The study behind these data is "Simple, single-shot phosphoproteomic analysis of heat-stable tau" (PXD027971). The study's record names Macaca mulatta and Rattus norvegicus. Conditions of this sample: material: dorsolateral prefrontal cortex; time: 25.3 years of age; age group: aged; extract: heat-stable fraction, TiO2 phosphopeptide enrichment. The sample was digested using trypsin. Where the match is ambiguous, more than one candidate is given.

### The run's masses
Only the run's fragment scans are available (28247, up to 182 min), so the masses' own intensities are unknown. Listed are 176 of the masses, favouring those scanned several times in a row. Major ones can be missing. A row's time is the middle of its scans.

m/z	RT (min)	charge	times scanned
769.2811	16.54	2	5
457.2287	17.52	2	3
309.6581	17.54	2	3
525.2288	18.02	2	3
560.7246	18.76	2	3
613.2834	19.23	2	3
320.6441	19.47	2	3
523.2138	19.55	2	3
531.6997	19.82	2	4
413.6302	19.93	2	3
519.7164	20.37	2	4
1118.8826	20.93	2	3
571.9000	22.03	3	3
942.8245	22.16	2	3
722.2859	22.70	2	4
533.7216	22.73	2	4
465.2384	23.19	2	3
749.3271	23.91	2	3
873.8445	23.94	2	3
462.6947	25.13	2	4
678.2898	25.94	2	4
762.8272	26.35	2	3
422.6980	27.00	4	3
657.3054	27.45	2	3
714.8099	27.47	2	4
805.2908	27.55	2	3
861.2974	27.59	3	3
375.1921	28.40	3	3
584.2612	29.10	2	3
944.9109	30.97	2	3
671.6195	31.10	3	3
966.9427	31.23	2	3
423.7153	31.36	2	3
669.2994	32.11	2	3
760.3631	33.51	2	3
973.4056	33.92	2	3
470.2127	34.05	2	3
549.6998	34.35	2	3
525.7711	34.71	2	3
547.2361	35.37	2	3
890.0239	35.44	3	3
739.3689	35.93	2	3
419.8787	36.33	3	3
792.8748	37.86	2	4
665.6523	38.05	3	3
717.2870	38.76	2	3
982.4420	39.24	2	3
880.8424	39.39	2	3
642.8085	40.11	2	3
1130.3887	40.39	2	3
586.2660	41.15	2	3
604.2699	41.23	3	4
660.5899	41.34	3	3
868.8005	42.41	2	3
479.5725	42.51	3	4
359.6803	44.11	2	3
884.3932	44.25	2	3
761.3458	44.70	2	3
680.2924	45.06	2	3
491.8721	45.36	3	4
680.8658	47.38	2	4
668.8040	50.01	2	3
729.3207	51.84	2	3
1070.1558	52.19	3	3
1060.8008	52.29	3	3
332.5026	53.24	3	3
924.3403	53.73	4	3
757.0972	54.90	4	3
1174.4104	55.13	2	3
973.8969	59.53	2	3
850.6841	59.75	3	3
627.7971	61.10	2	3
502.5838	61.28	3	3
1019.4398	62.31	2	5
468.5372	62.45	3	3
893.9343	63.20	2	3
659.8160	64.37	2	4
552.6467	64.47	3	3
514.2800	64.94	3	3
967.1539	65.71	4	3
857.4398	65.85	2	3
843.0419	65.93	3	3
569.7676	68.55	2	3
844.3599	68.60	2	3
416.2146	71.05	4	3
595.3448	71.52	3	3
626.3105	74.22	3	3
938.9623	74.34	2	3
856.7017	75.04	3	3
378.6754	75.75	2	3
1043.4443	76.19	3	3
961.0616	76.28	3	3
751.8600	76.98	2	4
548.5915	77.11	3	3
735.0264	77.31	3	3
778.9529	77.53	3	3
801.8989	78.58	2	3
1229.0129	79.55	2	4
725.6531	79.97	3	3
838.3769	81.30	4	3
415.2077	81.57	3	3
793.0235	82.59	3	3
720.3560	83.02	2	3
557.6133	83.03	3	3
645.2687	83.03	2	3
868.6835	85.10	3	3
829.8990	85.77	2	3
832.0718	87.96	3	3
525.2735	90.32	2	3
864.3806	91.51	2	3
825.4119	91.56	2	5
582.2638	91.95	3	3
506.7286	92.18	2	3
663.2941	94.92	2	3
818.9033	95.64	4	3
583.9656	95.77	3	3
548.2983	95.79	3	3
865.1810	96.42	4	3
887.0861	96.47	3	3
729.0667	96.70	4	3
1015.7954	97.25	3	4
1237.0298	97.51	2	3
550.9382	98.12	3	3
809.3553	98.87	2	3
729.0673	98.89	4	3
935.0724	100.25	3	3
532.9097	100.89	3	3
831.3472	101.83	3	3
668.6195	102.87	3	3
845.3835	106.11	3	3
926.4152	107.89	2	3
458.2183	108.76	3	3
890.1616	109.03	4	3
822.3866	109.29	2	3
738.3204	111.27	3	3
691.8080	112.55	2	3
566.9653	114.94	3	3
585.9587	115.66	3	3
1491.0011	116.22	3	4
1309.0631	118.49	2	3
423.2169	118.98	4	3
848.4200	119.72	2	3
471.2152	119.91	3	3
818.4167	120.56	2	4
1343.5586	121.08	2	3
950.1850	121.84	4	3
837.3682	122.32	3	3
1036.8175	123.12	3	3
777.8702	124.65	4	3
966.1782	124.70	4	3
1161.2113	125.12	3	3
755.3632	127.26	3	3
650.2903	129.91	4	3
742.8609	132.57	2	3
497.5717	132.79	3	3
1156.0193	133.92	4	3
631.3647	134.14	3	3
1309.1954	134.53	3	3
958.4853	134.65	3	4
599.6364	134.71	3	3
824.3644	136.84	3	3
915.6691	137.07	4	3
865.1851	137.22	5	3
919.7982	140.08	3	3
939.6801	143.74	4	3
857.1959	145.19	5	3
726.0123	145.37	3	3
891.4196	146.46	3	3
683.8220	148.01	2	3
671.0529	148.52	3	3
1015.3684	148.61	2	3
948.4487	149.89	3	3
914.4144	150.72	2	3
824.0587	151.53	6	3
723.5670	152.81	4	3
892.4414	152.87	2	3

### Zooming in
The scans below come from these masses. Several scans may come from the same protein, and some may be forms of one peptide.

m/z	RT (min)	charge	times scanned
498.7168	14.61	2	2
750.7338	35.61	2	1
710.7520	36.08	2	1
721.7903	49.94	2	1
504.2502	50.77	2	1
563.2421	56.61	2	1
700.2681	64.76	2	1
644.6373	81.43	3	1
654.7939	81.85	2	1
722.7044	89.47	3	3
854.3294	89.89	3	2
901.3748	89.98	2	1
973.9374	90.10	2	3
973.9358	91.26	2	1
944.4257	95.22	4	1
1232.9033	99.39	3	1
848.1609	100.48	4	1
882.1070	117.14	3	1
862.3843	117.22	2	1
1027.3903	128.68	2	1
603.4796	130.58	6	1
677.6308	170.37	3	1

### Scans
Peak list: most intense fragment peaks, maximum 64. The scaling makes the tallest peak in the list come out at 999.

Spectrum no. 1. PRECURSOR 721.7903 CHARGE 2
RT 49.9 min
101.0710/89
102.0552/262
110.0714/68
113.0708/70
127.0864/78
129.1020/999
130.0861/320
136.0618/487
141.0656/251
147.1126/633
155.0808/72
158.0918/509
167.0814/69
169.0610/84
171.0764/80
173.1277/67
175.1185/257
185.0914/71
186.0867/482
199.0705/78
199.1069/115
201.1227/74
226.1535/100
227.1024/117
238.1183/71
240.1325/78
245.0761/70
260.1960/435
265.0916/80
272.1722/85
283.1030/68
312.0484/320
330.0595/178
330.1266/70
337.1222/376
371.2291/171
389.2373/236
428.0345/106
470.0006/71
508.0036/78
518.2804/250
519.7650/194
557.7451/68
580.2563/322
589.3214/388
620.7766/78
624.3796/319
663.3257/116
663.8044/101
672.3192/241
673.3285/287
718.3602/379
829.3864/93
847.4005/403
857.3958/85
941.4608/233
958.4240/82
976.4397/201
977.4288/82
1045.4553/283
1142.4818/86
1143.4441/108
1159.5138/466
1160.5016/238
Candidate: NANS[+79.9663]Q[+0.9840]EEAEELK
Chance of being right: 90%
Assignments: 129.1020 y1-H2O; 147.1126 y1; 158.0918 a2; 186.0867 b2; 1159.5138 y10-H3PO4; 260.1960 y2; 847.4005 y7; 589.3214 y5; 718.3602 y6; 580.2563 y10-H3PO4²⁺; 130.0861 y1-NH3; 1045.4553 y9-H3PO4; 102.0552 imm E; 518.2804 y4; 389.2373 y3; 976.4397 y8; 371.2291 y3-H2O; 1143.4441 y9; 829.3864 y7-H2O; 169.0610 b2-NH3; 958.4240 y8-H2O; 330.1266 int EEA; 283.1030 b3-NH3

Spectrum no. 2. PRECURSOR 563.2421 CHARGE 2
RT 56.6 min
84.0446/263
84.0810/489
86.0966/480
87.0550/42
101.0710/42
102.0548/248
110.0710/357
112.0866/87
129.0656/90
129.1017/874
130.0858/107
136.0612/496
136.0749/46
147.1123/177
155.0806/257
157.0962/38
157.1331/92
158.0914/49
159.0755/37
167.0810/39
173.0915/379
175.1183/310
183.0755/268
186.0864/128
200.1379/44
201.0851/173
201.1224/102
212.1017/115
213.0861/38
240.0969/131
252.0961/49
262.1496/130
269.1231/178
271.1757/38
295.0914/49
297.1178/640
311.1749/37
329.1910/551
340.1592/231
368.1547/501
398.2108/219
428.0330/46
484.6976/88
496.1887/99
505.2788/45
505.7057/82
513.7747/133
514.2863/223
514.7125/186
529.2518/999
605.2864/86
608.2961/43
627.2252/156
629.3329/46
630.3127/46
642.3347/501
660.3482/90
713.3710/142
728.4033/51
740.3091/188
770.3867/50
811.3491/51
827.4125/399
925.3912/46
Candidate: EAGGALMS[+79.9663]PGR
Chance of being right: 99%
Assignments: 529.2518 y5-H3PO4; 297.1178 b4-H2O; 329.1910 y3; 368.1547 b5-H2O; 642.3347 y6-H3PO4; 86.0966 imm L/I; 827.4125 y9-H3PO4; 173.0915 a2; 175.1183 y1; 183.0755 b2-H2O; 84.0446 imm E-H2O; 155.0806 int PG; 102.0548 a1; 398.2108 y4-H3PO4; 740.3091 y6; 201.0851 b2; 627.2252 y5; 713.3710 y7-H3PO4; 240.0969 b3-H2O; 186.0864 int AGG; 496.1887 y4; 129.0656 int AG; 112.0866 imm R-NH3; 811.3491 y7; 770.3867 y8-H3PO4; 158.0914 y1-NH3; 925.3912 y9; 101.0710 int AG-CO

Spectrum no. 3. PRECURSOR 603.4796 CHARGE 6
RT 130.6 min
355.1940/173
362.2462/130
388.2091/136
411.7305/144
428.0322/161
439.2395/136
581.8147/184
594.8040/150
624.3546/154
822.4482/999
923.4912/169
Candidate: AHSS[+79.9663]PASLQLGAVSPGTLTPTGVVSGPAATPTAQHLR via the M+1 peak
Chance of being right: 15%
Competing matches: AHSSPASLQLGAVS[+79.9663]PGTLTPTGVVSGPAATPTAQHLR via the M+1 peak [15%]; AHSSPASLQLGAVSPGTLT[+79.9663]PTGVVSGPAATPTAQHLR via the M+1 peak [10%]; AHSSPASLQLGAVSPGTLTPTGVVS[+79.9663]GPAATPTAQHLR via the M+1 peak [5%]; another sequence or form [55%]
Assignments (first sequence): 822.4482 y7; 581.8147 y11²⁺; 355.1940 int AVSP; 923.4912 y8; 624.3546 y5; 411.7305 y7²⁺; 388.2091 y11³⁺

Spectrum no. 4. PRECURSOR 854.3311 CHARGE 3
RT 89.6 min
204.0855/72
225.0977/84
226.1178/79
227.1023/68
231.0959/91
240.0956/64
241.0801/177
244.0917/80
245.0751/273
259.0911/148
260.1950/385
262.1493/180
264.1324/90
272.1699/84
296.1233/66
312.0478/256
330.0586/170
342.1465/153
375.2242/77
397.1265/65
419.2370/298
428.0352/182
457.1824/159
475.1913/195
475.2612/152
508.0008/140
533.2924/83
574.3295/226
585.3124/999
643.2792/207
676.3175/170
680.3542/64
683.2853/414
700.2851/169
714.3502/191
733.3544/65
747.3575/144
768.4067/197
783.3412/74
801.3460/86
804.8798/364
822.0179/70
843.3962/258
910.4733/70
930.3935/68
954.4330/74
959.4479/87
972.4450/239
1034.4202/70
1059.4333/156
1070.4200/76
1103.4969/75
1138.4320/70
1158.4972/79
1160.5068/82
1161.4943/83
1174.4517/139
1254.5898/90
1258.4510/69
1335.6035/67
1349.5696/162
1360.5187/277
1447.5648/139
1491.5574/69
Candidate: HSSYPAGTEEDEGMEEEPS[+79.9663]PFR
Chance of being right: 99%
Assignments: 585.3124 y5-H3PO4; 683.2853 y5; 419.2370 y3; 1360.5187 b13; 245.0751 int ED; 843.3962 y7-H3PO4; 643.2792 b6; 475.1913 b4; 714.3502 y6-H3PO4; 241.0801 int EE-H2O; 457.1824 b4-H2O; 1059.4333 b10; 342.1465 y5²⁺; 259.0911 int EE; 1174.4517 b11; 231.0959 int TE; 801.3460 b8; 225.0977 b2; 226.1178 int PAG; 1070.4200 y8; 783.3412 b8-H2O; 1491.5574 b14; 227.1023 int EP; 930.3935 b9

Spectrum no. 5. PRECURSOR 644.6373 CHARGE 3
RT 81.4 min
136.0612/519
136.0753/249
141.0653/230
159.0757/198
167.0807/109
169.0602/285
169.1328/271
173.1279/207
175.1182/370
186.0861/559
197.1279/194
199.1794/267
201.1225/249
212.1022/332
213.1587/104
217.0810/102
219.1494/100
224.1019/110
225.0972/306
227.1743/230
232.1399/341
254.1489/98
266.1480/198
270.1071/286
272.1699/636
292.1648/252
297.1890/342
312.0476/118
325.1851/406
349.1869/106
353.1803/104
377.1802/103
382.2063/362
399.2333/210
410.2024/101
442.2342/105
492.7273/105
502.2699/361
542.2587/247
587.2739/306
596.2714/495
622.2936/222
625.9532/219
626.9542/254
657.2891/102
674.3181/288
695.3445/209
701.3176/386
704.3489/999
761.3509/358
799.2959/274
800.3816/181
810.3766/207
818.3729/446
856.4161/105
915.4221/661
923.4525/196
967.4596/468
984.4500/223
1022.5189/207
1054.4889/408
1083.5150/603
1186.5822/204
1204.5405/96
Candidate: GQAGLPGGLVS[+79.9663]PGSGDQAQR
Chance of being right: 99%
Assignments: 704.3489 y15-H3PO4²⁺; 915.4221 y9; 1083.5150 y11-H3PO4; 186.0861 b2; 818.3729 y8; 325.1851 int GLPG; 175.1182 y1; 502.2699 y4; 761.3509 y7; 212.1022 int PGG; 674.3181 y6; 169.0602 b2-NH3; 542.2587 y11-H3PO4²⁺; 984.4500 y10-H3PO4; 492.7273 y10-H3PO4²⁺; 657.2891 y6-NH3; 410.2024 b5-NH3

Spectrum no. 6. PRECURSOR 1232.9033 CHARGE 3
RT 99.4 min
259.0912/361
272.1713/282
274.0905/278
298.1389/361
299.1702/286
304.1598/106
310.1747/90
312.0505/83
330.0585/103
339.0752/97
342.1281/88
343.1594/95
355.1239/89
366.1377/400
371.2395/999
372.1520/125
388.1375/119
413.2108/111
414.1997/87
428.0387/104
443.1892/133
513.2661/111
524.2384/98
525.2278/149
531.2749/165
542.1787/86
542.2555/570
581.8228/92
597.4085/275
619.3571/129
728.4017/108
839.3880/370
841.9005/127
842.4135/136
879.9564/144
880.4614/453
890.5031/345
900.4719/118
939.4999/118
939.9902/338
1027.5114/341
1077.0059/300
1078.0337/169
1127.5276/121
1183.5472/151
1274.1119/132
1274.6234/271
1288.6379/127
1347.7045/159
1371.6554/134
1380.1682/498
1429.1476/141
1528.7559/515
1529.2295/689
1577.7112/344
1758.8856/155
Candidate: VAQNQPAEPDASAYTPES[+79.9663]PQEELPSRPAPADVPR via the M+2 peak
Chance of being right: 65%
Competing matches: VAQN[+0.9840]QPAEPDAS[+79.9663]AYTPESPQEELPSRPAPADVPR via the M+1 peak [10%]; VAQNQ[+0.9840]PAEPDAS[+79.9663]AYTPESPQEELPSRPAPADVPR via the M+1 peak [10%]
Assignments (first sequence): 371.2395 y3; 1380.1682 y26-H3PO4²⁺; 880.4614 y16²⁺+i; 298.1389 int PAE; 1577.7112 y29²⁺; 1027.5114 y19-H3PO4²⁺; 299.1702 b3; 272.1713 y2; 1274.6234 y24-H3PO4²⁺+i; 1078.0337 y20-H3PO4²⁺; 1758.8856 y16; 879.9564 y16²⁺; 1429.1476 y26²⁺; 1274.1119 y24-H3PO4²⁺; 413.2108 b4; 524.2384 b5-NH3; 581.8228 y11²⁺; 342.1281 int EPD

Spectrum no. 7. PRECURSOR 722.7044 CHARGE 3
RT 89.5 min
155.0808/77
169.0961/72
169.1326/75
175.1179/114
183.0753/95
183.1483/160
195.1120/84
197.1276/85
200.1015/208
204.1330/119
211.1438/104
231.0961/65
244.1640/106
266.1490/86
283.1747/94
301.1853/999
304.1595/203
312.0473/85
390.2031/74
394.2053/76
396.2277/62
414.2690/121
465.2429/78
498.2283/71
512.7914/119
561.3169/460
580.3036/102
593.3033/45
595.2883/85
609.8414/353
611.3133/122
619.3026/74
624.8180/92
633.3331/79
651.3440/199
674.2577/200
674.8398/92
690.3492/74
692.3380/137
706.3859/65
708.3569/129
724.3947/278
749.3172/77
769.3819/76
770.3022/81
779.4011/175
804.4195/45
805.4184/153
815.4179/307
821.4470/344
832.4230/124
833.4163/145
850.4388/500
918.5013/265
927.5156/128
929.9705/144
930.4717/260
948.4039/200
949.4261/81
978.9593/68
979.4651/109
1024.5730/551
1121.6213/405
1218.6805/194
Candidate: AQSVS[+79.9663]PVQAPPPGGSAQLLPGK
Chance of being right: 75%
Competing matches: AQS[+79.9663]VSPVQAPPPGGSAQLLPGK [15%]
Assignments (first sequence): 301.1853 y3; 1024.5730 y11; 850.4388 b9-H3PO4; 561.3169 y12²⁺; 1121.6213 y12; 609.8414 y13²⁺; 200.1015 b2; 948.4039 b9; 651.3440 b7-H3PO4; 1218.6805 y13; 779.4011 b8-H3PO4; 183.1483 int LP-CO; 927.5156 y10; 414.2690 y4; 512.7914 y11²⁺; 204.1330 y2; 211.1438 int LP; 183.0753 b2-NH3; 283.1747 y3-H2O; 266.1490 int APP; 197.1276 int PV; 195.1120 int PP; 749.3172 b7; 155.0808 int PG; 394.2053 int QAPP; 169.1326 int PV-CO; 169.0961 int AP; 498.2283 int PGGSAQ

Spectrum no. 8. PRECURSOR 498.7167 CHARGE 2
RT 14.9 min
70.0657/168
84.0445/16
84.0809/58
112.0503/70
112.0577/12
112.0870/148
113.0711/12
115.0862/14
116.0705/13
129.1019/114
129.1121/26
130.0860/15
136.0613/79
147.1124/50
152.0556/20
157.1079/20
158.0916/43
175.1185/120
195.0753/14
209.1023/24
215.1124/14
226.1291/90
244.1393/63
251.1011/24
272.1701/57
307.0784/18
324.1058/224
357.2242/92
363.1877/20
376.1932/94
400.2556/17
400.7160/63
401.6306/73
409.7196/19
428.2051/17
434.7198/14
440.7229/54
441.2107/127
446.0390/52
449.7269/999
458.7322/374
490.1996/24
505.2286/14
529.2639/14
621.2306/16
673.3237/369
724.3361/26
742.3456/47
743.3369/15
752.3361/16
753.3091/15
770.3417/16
Candidate: RS[+79.9663]PAEGSGR
Chance of being right: 99%
Assignments: 449.7269 precursor-H3PO4²⁺; 673.3237 y7; 324.1058 b2; 70.0657 imm P; 112.0870 imm R-NH3; 175.1185 y1; 376.1932 y4; 226.1291 b2-H3PO4; 742.3456 y8-H3PO4; 158.0916 y1-NH3; 724.3361 b8-H3PO4; 129.1121 a1; 490.1996 precursor-NH3²⁺; 157.1079 y1-H2O; 307.0784 b2-NH3; 84.0445 imm E-H2O; 215.1124 y2-NH3

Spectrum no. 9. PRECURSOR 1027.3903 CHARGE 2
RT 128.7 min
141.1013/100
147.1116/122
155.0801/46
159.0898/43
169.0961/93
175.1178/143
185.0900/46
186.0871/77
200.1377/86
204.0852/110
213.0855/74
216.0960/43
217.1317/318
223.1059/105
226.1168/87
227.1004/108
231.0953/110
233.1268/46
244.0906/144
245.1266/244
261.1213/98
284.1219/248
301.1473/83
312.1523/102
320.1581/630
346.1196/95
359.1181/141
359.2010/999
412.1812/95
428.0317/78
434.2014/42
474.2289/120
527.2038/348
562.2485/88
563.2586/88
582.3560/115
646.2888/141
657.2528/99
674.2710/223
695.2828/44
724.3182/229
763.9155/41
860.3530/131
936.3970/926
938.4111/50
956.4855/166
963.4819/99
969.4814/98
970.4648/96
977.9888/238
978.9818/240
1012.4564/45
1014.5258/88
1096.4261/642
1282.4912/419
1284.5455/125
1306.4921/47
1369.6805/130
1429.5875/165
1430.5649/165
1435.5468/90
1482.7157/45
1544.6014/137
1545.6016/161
Candidate: S[+79.9663]VDQDFWC[+57.0215]PDSYDPSR
Chance of being right: 99%
Assignments: 359.2010 y3; 936.3970 y8; 1096.4261 y9; 1282.4912 y10; 527.2038 b5-H3PO4; 284.1219 b3-H3PO4; 245.1266 y2-NH3; 724.3182 y6; 674.2710 b6-H3PO4; 1429.5875 y11; 1545.6016 y12+i; 244.0906 int DQ; 175.1178 y1; 359.1181 int DQD; 1544.6014 y12; 860.3530 b7-H3PO4; 474.2289 y4; 412.1812 b4-H3PO4; 169.0961 b2-H3PO4; 213.0855 int PD; 185.0900 int PS; 216.0960 int DQ-CO; 159.0898 imm W

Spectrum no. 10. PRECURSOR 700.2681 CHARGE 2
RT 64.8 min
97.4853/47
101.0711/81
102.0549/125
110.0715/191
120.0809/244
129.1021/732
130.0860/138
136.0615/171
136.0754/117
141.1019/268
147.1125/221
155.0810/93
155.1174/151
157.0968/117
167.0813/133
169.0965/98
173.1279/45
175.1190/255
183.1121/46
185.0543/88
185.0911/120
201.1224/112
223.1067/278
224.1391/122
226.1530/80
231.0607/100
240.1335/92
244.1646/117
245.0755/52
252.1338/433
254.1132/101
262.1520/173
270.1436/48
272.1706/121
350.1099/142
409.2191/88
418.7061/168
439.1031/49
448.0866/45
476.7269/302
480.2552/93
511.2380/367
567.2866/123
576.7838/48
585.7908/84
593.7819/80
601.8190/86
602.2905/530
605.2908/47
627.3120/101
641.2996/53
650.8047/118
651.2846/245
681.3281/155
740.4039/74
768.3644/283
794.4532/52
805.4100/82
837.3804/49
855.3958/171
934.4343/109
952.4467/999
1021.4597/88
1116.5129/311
Candidate: S[+79.9663]LS[+79.9663]PSSNSAFSR
Chance of being right: 99%
Assignments: 952.4467 y9; 511.2380 y10-H3PO4²⁺; 476.7269 y9²⁺; 768.3644 y7; 175.1190 y1; 651.2846 precursor-H3PO4²⁺; 120.0809 imm F; 262.1520 y2; 855.3958 y8; 681.3281 y6; 350.1099 b3-H3PO4; 567.2866 y5; 934.4343 y9-H2O; 480.2552 y4; 409.2191 y3; 1021.4597 y10-H3PO4; 837.3804 y8-H2O; 183.1121 b2-H3PO4; 448.0866 b3

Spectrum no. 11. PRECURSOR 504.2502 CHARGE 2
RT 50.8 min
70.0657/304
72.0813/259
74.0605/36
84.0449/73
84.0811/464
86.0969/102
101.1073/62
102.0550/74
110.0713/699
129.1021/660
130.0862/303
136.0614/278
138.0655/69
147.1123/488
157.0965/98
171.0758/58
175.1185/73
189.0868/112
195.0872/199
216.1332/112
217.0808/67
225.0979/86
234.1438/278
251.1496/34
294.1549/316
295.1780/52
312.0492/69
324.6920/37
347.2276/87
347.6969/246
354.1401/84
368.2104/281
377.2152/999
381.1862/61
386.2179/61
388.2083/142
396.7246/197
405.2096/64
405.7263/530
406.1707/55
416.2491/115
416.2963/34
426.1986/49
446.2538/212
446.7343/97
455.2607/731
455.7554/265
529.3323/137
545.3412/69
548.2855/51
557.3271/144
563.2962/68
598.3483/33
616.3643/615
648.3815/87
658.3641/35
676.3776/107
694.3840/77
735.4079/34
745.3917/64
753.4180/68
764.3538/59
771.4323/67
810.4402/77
Candidate: VGHSLS[+79.9663]ISK
Chance of being right: 98%
Assignments: 377.2152 y7-H3PO4²⁺; 455.2607 precursor-H3PO4²⁺; 110.0713 imm H; 129.1021 a2; 616.3643 y6-H3PO4; 405.7263 y8-H3PO4²⁺; 147.1123 y1; 84.0811 imm K-NH3; 294.1549 b3; 130.0862 y1-NH3; 234.1438 y2; 72.0813 imm V; 195.0872 int GH; 529.3323 y5-H3PO4; 416.2491 y4-H3PO4; 216.1332 y2-H2O; 676.3776 b7-H3PO4; 86.0969 imm L/I; 157.0965 b2; 347.2276 y3; 225.0979 int HS; 810.4402 y8-H3PO4; 563.2962 b6-H3PO4; 753.4180 y7-H3PO4; 101.1073 imm K; 381.1862 b4; 426.1986 y7²⁺

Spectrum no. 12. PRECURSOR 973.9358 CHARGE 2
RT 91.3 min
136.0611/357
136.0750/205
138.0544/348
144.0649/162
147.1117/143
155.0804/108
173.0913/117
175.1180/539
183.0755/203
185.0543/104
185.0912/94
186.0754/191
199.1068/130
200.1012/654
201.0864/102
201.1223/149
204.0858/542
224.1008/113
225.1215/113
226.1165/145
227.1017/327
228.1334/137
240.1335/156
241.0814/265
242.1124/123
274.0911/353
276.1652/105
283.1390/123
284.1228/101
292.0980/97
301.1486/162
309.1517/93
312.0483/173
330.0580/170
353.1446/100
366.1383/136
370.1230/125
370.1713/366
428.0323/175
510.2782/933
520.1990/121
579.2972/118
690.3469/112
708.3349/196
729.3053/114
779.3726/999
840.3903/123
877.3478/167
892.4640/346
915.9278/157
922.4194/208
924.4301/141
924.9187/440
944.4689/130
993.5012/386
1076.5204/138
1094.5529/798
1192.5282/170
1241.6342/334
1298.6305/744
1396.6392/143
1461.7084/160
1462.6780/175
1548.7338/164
Candidate: AQTSYGFTTLAES[+79.9663]PHTR
Chance of being right: 99%
Assignments: 779.3726 y7-H3PO4; 510.2782 y4; 1094.5529 y10-H3PO4; 1298.6305 y12-H3PO4; 200.1012 b2; 175.1180 y1; 993.5012 y9-H3PO4; 370.1713 b4-H2O; 892.4640 y8-H3PO4; 1241.6342 y11-H3PO4; 136.0750 imm Y; 183.0755 b2-NH3; 708.3349 y6-H3PO4; 1192.5282 y10; 877.3478 y7; 1548.7338 y14-H3PO4; 301.1486 b3; 1461.7084 y13-H3PO4; 283.1390 b3-H2O; 579.2972 y5-H3PO4; 173.0913 int AE-CO; 276.1652 y2; 201.0864 int AE; 284.1228 b3-NH3

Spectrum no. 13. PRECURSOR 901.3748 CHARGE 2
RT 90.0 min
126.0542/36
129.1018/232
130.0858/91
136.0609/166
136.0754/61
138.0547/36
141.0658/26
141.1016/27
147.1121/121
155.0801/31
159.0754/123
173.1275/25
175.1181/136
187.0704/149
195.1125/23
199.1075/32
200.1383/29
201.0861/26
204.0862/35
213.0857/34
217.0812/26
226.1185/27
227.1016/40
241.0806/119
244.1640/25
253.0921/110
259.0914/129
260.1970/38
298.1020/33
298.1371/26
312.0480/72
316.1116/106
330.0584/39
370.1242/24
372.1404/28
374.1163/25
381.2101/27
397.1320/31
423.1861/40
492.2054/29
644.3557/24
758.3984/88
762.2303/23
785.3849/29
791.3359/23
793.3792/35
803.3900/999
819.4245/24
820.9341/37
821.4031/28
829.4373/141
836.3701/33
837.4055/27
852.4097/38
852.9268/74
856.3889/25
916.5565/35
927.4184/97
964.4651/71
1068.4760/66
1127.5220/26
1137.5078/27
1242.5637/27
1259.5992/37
Candidate: DAEEDDSLANSS[+79.9663]DLLK
Chance of being right: 55%
Competing matches: DAEEDDSLANS[+79.9663]SDLLK [40%]
Assignments (first sequence): 129.1018 y1-H2O; 187.0704 b2; 829.4373 y8-H3PO4; 159.0754 a2; 147.1121 y1; 316.1116 b3; 927.4184 y8; 130.0858 y1-NH3; 758.3984 y7-H3PO4; 260.1970 y2; 1259.5992 y12-H3PO4; 298.1020 b3-H2O; 1242.5637 y11; 1127.5220 y10; 374.1163 int EED; 856.3889 y7; 644.3557 y6-H3PO4; 762.2303 b7

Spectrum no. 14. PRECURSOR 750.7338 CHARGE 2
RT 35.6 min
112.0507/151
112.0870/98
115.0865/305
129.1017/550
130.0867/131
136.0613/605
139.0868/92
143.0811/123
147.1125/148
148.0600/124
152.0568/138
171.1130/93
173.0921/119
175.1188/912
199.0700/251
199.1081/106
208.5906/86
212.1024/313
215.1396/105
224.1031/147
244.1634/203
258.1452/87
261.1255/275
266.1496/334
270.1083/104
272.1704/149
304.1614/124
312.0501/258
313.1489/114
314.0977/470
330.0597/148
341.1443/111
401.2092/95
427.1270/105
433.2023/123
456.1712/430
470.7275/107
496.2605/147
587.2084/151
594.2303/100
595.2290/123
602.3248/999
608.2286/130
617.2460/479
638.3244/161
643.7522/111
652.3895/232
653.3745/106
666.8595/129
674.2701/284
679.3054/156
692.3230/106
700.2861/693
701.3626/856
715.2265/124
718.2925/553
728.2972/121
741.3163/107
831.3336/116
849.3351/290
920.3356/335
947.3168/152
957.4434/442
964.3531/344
Candidate: AAS[+79.9663]EDMTS[+79.9663]DEER
Chance of being right: 99%
Assignments: 175.1188 y1; 718.2925 y6-H3PO4; 617.2460 y5-H3PO4; 456.1712 b5-H3PO4; 212.1024 b3-H3PO4; 115.0865 a2; 849.3351 y7-H3PO4; 947.3168 y7; 587.2084 b6-H3PO4; 304.1614 y2; 715.2265 y5; 143.0811 b2; 433.2023 y3; 341.1443 b4-H3PO4; 112.0870 imm R-NH3

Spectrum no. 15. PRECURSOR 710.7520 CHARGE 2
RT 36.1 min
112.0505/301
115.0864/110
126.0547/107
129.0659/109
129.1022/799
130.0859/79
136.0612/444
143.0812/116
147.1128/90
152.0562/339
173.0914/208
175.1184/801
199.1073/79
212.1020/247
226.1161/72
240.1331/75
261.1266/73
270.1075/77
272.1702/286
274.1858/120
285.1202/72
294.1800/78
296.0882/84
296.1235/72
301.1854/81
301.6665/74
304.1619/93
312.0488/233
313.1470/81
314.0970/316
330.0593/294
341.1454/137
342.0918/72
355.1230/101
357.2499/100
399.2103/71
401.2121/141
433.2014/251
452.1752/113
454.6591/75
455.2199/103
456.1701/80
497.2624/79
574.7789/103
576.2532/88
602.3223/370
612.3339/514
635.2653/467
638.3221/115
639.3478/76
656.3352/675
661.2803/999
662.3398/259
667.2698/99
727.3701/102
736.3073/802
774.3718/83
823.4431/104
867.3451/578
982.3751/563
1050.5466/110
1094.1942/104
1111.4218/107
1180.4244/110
Relative to scan 14, this peptide measures about 79.96 Da lighter. The peaks in common include that scan's b2, y1, y2 and y3. Shifted by that mass: scan 14's y5 to 635.2653, y7 to 867.3451.
Candidate: AAS[+79.9663]EDMTSDEER
Chance of being right: 99%
Assignments: 736.3073 y6; 175.1184 y1; 867.3451 y7; 982.3751 y8; 635.2653 y5; 433.2014 y3; 212.1020 b3-H3PO4; 341.1454 b4-H3PO4; 143.0812 b2; 1180.4244 y10-H3PO4; 115.0864 a2; 1111.4218 y9; 304.1619 y2; 456.1701 b5-H3PO4

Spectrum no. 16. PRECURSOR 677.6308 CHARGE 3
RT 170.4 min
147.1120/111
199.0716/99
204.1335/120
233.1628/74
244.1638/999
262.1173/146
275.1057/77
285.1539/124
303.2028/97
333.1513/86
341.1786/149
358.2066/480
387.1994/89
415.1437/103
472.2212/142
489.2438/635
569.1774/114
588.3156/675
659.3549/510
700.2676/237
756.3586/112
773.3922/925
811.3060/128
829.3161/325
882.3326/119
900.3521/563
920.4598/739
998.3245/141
Candidate: GDS[+79.9663]ETDLEALFNAVMNPK
Chance of being right: 60%
Competing matches: GDSET[+79.9663]DLEALFNAVMNPK [35%]
Assignments (first sequence): 244.1638 y2; 773.3922 y7; 920.4598 y8; 588.3156 y5; 489.2438 y4; 900.3521 b9-H3PO4; 659.3549 y6; 358.2066 y3; 829.3161 b8-H3PO4; 700.2676 b7-H3PO4; 341.1786 y3-NH3; 262.1173 int FN; 472.2212 y4-NH3; 998.3245 b9; 285.1539 int NAV; 756.3586 y7-NH3; 147.1120 y1; 387.1994 y7²⁺; 333.1513 int FNA

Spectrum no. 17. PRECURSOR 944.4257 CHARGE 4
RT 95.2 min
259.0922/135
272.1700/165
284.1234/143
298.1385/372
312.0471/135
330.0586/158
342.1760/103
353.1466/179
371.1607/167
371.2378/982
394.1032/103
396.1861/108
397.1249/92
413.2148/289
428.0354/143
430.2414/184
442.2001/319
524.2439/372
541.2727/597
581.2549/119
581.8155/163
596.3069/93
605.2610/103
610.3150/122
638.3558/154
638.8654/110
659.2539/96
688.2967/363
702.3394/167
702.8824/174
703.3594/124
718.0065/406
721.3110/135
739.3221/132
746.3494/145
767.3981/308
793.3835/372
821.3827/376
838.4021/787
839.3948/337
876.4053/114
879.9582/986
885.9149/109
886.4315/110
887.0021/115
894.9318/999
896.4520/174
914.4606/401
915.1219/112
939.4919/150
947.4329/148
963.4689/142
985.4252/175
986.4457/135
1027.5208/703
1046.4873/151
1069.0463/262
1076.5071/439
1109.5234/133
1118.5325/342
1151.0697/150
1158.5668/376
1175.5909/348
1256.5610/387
Candidate: VAQNQPAEPDAS[+79.9663]AYTPES[+79.9663]PQEELPSRPAPADVPR
Chance of being right: 45%
Competing matches: VAQNQPAEPDASAYT[+79.9663]PES[+79.9663]PQEELPSRPAPADVPR [40%]; VAQNQPAEPDASAY[+79.9663]TPES[+79.9663]PQEELPSRPAPADVPR [5%]
Assignments (first sequence): 879.9582 y16²⁺; 371.2378 y3; 838.4021 b8; 1027.5208 y19-H3PO4²⁺; 541.2727 b5; 1076.5071 y19²⁺; 718.0065 y19³⁺; 914.4606 y17-H3PO4²⁺; 821.3827 b8-NH3; 524.2439 b5-NH3; 298.1385 int PAE; 1118.5325 y20-NH3²⁺; 442.2001 int AQNQ; 767.3981 y14²⁺; 413.2148 b4; 702.8824 y13²⁺; 272.1700 y2; 581.8155 y11²⁺; 638.3558 y12²⁺; 284.1234 int PDA; 963.4689 y17²⁺; 259.0922 int EE; 581.2549 int PAEPDA; 396.1861 b4-NH3; 394.1032 int PES[+79.9663]

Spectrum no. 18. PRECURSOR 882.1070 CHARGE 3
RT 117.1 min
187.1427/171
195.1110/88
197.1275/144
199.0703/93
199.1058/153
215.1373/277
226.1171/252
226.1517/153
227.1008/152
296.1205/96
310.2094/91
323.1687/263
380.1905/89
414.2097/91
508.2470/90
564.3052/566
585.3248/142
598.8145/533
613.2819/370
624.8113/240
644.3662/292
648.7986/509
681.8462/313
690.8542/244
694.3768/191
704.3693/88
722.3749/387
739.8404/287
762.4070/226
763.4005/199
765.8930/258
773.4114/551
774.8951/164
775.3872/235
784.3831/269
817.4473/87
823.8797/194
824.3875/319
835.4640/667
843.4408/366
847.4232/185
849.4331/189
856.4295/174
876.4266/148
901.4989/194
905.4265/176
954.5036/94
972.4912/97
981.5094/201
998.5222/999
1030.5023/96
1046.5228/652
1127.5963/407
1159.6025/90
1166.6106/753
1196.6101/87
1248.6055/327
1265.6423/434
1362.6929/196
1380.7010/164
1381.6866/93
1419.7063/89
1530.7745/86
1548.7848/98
Candidate: LTIQEHLYPAPSS[+79.9663]PEKEQLLDR
Chance of being right: 95%
Assignments: 998.5222 b8; 1166.6106 b10; 835.4640 b7; 564.3052 y9²⁺; 773.4114 y6; 598.8145 y10-H3PO4²⁺; 1127.5963 y9; 722.3749 b6; 824.3875 y14²⁺+i; 644.3662 y5; 739.8404 y12²⁺; 215.1373 b2; 690.8542 y12-H3PO4²⁺; 981.5094 b8-NH3; 901.4989 y7; 823.8797 y14²⁺; 849.4331 precursor-H3PO4³⁺; 905.4265 y15²⁺; 856.4295 y15-H3PO4²⁺; 187.1427 a2; 774.8951 y14-H3PO4²⁺; 1380.7010 y12-H3PO4; 199.1058 int PE-CO; 227.1008 int PE; 876.4266 precursor-NH3³⁺; 197.1275 b2-H2O; 585.3248 b5; 1548.7848 y14-H3PO4; 1030.5023 y17²⁺; 310.2094 b3-H2O; 414.2097 int HLY; 508.2470 int IQEH; 1419.7063 b13-H3PO4; 380.1905 int EHL; 704.3693 b6-H2O; 1196.6101 y10-H3PO4; 817.4473 b7-H2O

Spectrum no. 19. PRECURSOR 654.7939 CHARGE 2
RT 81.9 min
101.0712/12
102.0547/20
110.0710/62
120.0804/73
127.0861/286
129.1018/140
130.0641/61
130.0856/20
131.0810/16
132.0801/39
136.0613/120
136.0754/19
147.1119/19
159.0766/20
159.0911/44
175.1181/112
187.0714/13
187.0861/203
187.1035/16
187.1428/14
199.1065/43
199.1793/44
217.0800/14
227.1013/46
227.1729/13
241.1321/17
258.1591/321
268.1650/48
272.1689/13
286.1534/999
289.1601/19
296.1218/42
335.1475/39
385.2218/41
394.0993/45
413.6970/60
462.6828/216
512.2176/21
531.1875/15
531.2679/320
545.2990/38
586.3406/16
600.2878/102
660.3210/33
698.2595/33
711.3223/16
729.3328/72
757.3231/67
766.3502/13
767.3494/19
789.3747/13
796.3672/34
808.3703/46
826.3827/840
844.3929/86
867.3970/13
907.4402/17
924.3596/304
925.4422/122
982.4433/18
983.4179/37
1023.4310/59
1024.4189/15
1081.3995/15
Candidate: VWVPES[+79.9663]PVC[+57.0215]R
Chance of being right: 99%
Assignments: 286.1534 b2; 826.3827 y7-H3PO4; 258.1591 a2; 531.2679 y4; 924.3596 y7; 462.6828 y7²⁺; 175.1181 y1; 600.2878 y5-H3PO4; 729.3328 y6-H3PO4; 413.6970 y7-H3PO4²⁺; 1023.4310 y8; 227.1013 int PE; 394.0993 int PES[+79.9663]; 159.0911 imm W; 199.1065 int PE-CO; 385.2218 b3; 335.1475 y2; 698.2595 y5; 512.2176 y8²⁺; 102.0547 imm E

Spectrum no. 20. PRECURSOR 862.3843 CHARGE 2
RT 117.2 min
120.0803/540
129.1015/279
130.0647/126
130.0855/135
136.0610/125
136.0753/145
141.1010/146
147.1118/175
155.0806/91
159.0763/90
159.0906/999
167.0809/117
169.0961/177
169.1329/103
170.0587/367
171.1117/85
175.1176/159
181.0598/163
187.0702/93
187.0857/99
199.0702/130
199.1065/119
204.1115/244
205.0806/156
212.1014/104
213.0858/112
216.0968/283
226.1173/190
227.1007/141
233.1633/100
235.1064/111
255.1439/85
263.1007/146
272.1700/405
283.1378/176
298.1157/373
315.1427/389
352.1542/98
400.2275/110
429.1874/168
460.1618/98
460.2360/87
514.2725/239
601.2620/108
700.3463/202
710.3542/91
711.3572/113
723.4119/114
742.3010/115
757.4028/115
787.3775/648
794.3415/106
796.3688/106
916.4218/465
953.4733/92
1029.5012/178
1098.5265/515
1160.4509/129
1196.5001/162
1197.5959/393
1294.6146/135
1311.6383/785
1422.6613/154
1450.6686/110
Candidate: WQNVS[+79.9663]LESWNQPR
Chance of being right: 99%
Assignments: 159.0906 imm W; 1311.6383 y11-H3PO4; 787.3775 y6; 1098.5265 y9-H3PO4; 916.4218 y7; 272.1700 y2; 1197.5959 y10-H3PO4; 315.1427 b2; 298.1157 b2-NH3; 514.2725 y4; 700.3463 y5; 226.1173 int QP; 1029.5012 y8; 429.1874 b3; 1196.5001 y9; 175.1176 y1; 400.2275 y3; 710.3542 b6-H3PO4; 255.1439 y2-NH3

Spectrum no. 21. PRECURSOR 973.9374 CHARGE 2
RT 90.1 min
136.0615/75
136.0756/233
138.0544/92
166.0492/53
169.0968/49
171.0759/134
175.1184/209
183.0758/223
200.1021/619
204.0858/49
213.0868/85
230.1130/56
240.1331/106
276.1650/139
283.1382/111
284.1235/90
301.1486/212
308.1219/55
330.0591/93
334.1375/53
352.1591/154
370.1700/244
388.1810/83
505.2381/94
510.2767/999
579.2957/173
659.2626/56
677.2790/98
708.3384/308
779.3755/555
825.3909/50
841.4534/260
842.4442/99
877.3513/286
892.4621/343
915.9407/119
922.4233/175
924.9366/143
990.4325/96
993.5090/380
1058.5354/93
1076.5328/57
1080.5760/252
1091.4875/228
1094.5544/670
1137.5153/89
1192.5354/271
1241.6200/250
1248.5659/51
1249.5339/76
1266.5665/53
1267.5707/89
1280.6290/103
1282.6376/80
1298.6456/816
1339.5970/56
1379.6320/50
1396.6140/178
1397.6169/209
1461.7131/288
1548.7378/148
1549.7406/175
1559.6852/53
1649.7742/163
Same precursor as scan 12. The peaks in common include that scan's b2, b3, y1, y2, y4, y7 and y10.
Candidate: AQTSYGFTTLAES[+79.9663]PHTR
Chance of being right: 99%
Assignments: 510.2767 y4; 1298.6456 y12-H3PO4; 1094.5544 y10-H3PO4; 200.1021 b2; 779.3755 y7-H3PO4; 993.5090 y9-H3PO4; 892.4621 y8-H3PO4; 708.3384 y6-H3PO4; 1461.7131 y13-H3PO4; 877.3513 y7; 1192.5354 y10; 1241.6200 y11-H3PO4; 370.1700 b4-H2O; 136.0756 imm Y; 1091.4875 y9; 183.0758 b2-NH3; 301.1486 b3; 175.1184 y1; 1397.6169 y12+i; 1396.6140 y12; 1549.7406 y14-H3PO4+i; 579.2957 y5-H3PO4; 1649.7742 y15-H3PO4; 1548.7378 y14-H3PO4; 924.9366 precursor-H3PO4²⁺; 276.1650 y2; 283.1382 b3-H2O; 677.2790 y5; 990.4325 y8; 284.1235 b3-NH3; 388.1810 b4; 230.1130 int QT; 659.2626 y5-H2O; 1339.5970 y11; 308.1219 int SYG; 1559.6852 y13; 825.3909 y15-H3PO4²⁺

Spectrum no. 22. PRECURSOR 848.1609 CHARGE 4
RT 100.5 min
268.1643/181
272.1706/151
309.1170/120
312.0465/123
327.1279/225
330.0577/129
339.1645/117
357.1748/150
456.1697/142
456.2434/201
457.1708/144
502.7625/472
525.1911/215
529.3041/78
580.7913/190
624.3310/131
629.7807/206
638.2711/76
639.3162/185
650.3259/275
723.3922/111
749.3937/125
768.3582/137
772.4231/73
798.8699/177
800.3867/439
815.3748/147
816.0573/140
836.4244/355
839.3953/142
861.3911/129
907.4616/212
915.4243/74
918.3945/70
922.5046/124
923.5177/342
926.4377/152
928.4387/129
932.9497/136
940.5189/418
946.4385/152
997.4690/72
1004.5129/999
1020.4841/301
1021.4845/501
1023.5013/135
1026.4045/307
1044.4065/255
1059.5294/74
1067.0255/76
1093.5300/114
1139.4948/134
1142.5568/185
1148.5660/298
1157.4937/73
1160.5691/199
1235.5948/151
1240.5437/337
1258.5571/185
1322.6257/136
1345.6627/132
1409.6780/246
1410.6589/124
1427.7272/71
Candidate: KLS[+79.9663]TTGSSDSITPVAPTSAVSSSGSPASVM[+15.9949]TNIR
Chance of being right: 25%
Competing matches: KLSTTGS[+79.9663]SDSITPVAPTSAVSSSGSPASVM[+15.9949]TNIR [20%]; KLSTTGSS[+79.9663]DSITPVAPTSAVSSSGSPASVM[+15.9949]TNIR [15%]; KLST[+79.9663]TGSSDSITPVAPTSAVSSSGSPASVM[+15.9949]TNIR [10%]; another sequence or form [30%]
Assignments (first sequence): 1004.5129 y9; 502.7625 y9²⁺; 940.5189 y9-CH4SO; 836.4244 y7; 1240.5437 b12-H2O; 1026.4045 b10-H2O; 1148.5660 y11; 650.3259 y5; 1044.4065 b10; 1409.6780 y14; 907.4616 y8; 629.7807 b12²⁺; 456.2434 int PTSAV; 1160.5691 b12-H3PO4; 580.7913 b12-H3PO4²⁺; 1258.5571 b12; 268.1643 int PVA; 946.4385 b10-H3PO4; 1235.5948 y12; 357.1748 int APTS; 1322.6257 y13; 932.9497 y19²⁺; 1139.4948 b11-H2O; 1345.6627 y14-CH4SO; 749.3937 y6; 1059.5294 b11-H3PO4; 1157.4937 b11; 772.4231 y7-CH4SO; 1427.7272 b15-H3PO4

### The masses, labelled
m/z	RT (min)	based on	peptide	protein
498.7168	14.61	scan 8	RS[+79.9663]PAEGSGR	MAP1S
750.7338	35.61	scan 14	AAS[+79.9663]EDMTS[+79.9663]DEER	CIC
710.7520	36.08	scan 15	AAS[+79.9663]EDMTSDEER	CIC
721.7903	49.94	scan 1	NANS[+79.9663]Q[+0.9840]EEAEELK	JCAD
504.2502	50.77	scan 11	VGHSLS[+79.9663]ISK	JCAD
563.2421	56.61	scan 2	EAGGALMS[+79.9663]PGR	C2CD4C
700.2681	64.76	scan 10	S[+79.9663]LS[+79.9663]PSSNSAFSR	JCAD
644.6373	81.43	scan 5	GQAGLPGGLVS[+79.9663]PGSGDQAQR	JCAD
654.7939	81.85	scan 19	VWVPES[+79.9663]PVC[+57.0215]R	JCAD
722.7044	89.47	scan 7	AQSVS[+79.9663]PVQAPPPGGSAQLLPGK (site uncertain)	CIC
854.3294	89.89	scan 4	HSSYPAGTEEDEGMEEEPS[+79.9663]PFR	Bcl2 antagonist of cell death (G7NCI9)
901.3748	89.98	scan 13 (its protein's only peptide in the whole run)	DAEEDDSLANSS[+79.9663]DLLK (site uncertain)	PENK (rests on one peptide)
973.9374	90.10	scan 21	AQTSYGFTTLAES[+79.9663]PHTR	C2CD4C
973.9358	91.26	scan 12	AQTSYGFTTLAES[+79.9663]PHTR	C2CD4C
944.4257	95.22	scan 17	VAQNQPAEPDAS[+79.9663]AYTPES[+79.9663]PQEELPSRPAPADVPR (site uncertain)	JCAD
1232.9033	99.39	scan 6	VAQNQPAEPDASAYTPES[+79.9663]PQEELPSRPAPADVPR via the M+2 peak (modification uncertain)	JCAD
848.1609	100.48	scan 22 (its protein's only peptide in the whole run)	KLS[+79.9663]TTGSSDSITPVAPTSAVSSSGSPASVM[+15.9949]TNIR (only a guess)	TSC22D1, if the peptide is right (rests on one peptide)
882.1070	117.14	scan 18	LTIQEHLYPAPSS[+79.9663]PEKEQLLDR	FAM171A1
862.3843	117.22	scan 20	WQNVS[+79.9663]LESWNQPR	JCAD
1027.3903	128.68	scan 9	S[+79.9663]VDQDFWC[+57.0215]PDSYDPSR	JCAD
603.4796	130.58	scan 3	AHSS[+79.9663]PASLQLGAVSPGTLTPTGVVSGPAATPTAQHLR via the M+1 peak (only a guess)	YAP1, if the peptide is right
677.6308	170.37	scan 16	GDS[+79.9663]ETDLEALFNAVMNPK (site uncertain)	YAP1

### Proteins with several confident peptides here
- Scans 1, 5, 6, 9, 10, 11, 17, 19 and 20: 8 peptides of Junctional cadherin 5 associated (JCAD, F7F6K7). These scans cover residues 181-193, 755-766, 894-903, 1103-1136, 1275-1286, 1291-1319 and 1337-1352 of its 1356 residues.
- Scans 2, 12 and 21: 2 peptides of C2 calcium-dependent domain-containing protein 4C (C2CD4C, F6YJ04). These scans cover residues 144-160 and 199-209 of its 421 residues.
- Scans 7, 14 and 15: 2 peptides of Protein capicua homolog (CIC, A0A1D5R6C9). These scans cover residues 1338-1349 and 1809-1830 of its 2517 residues.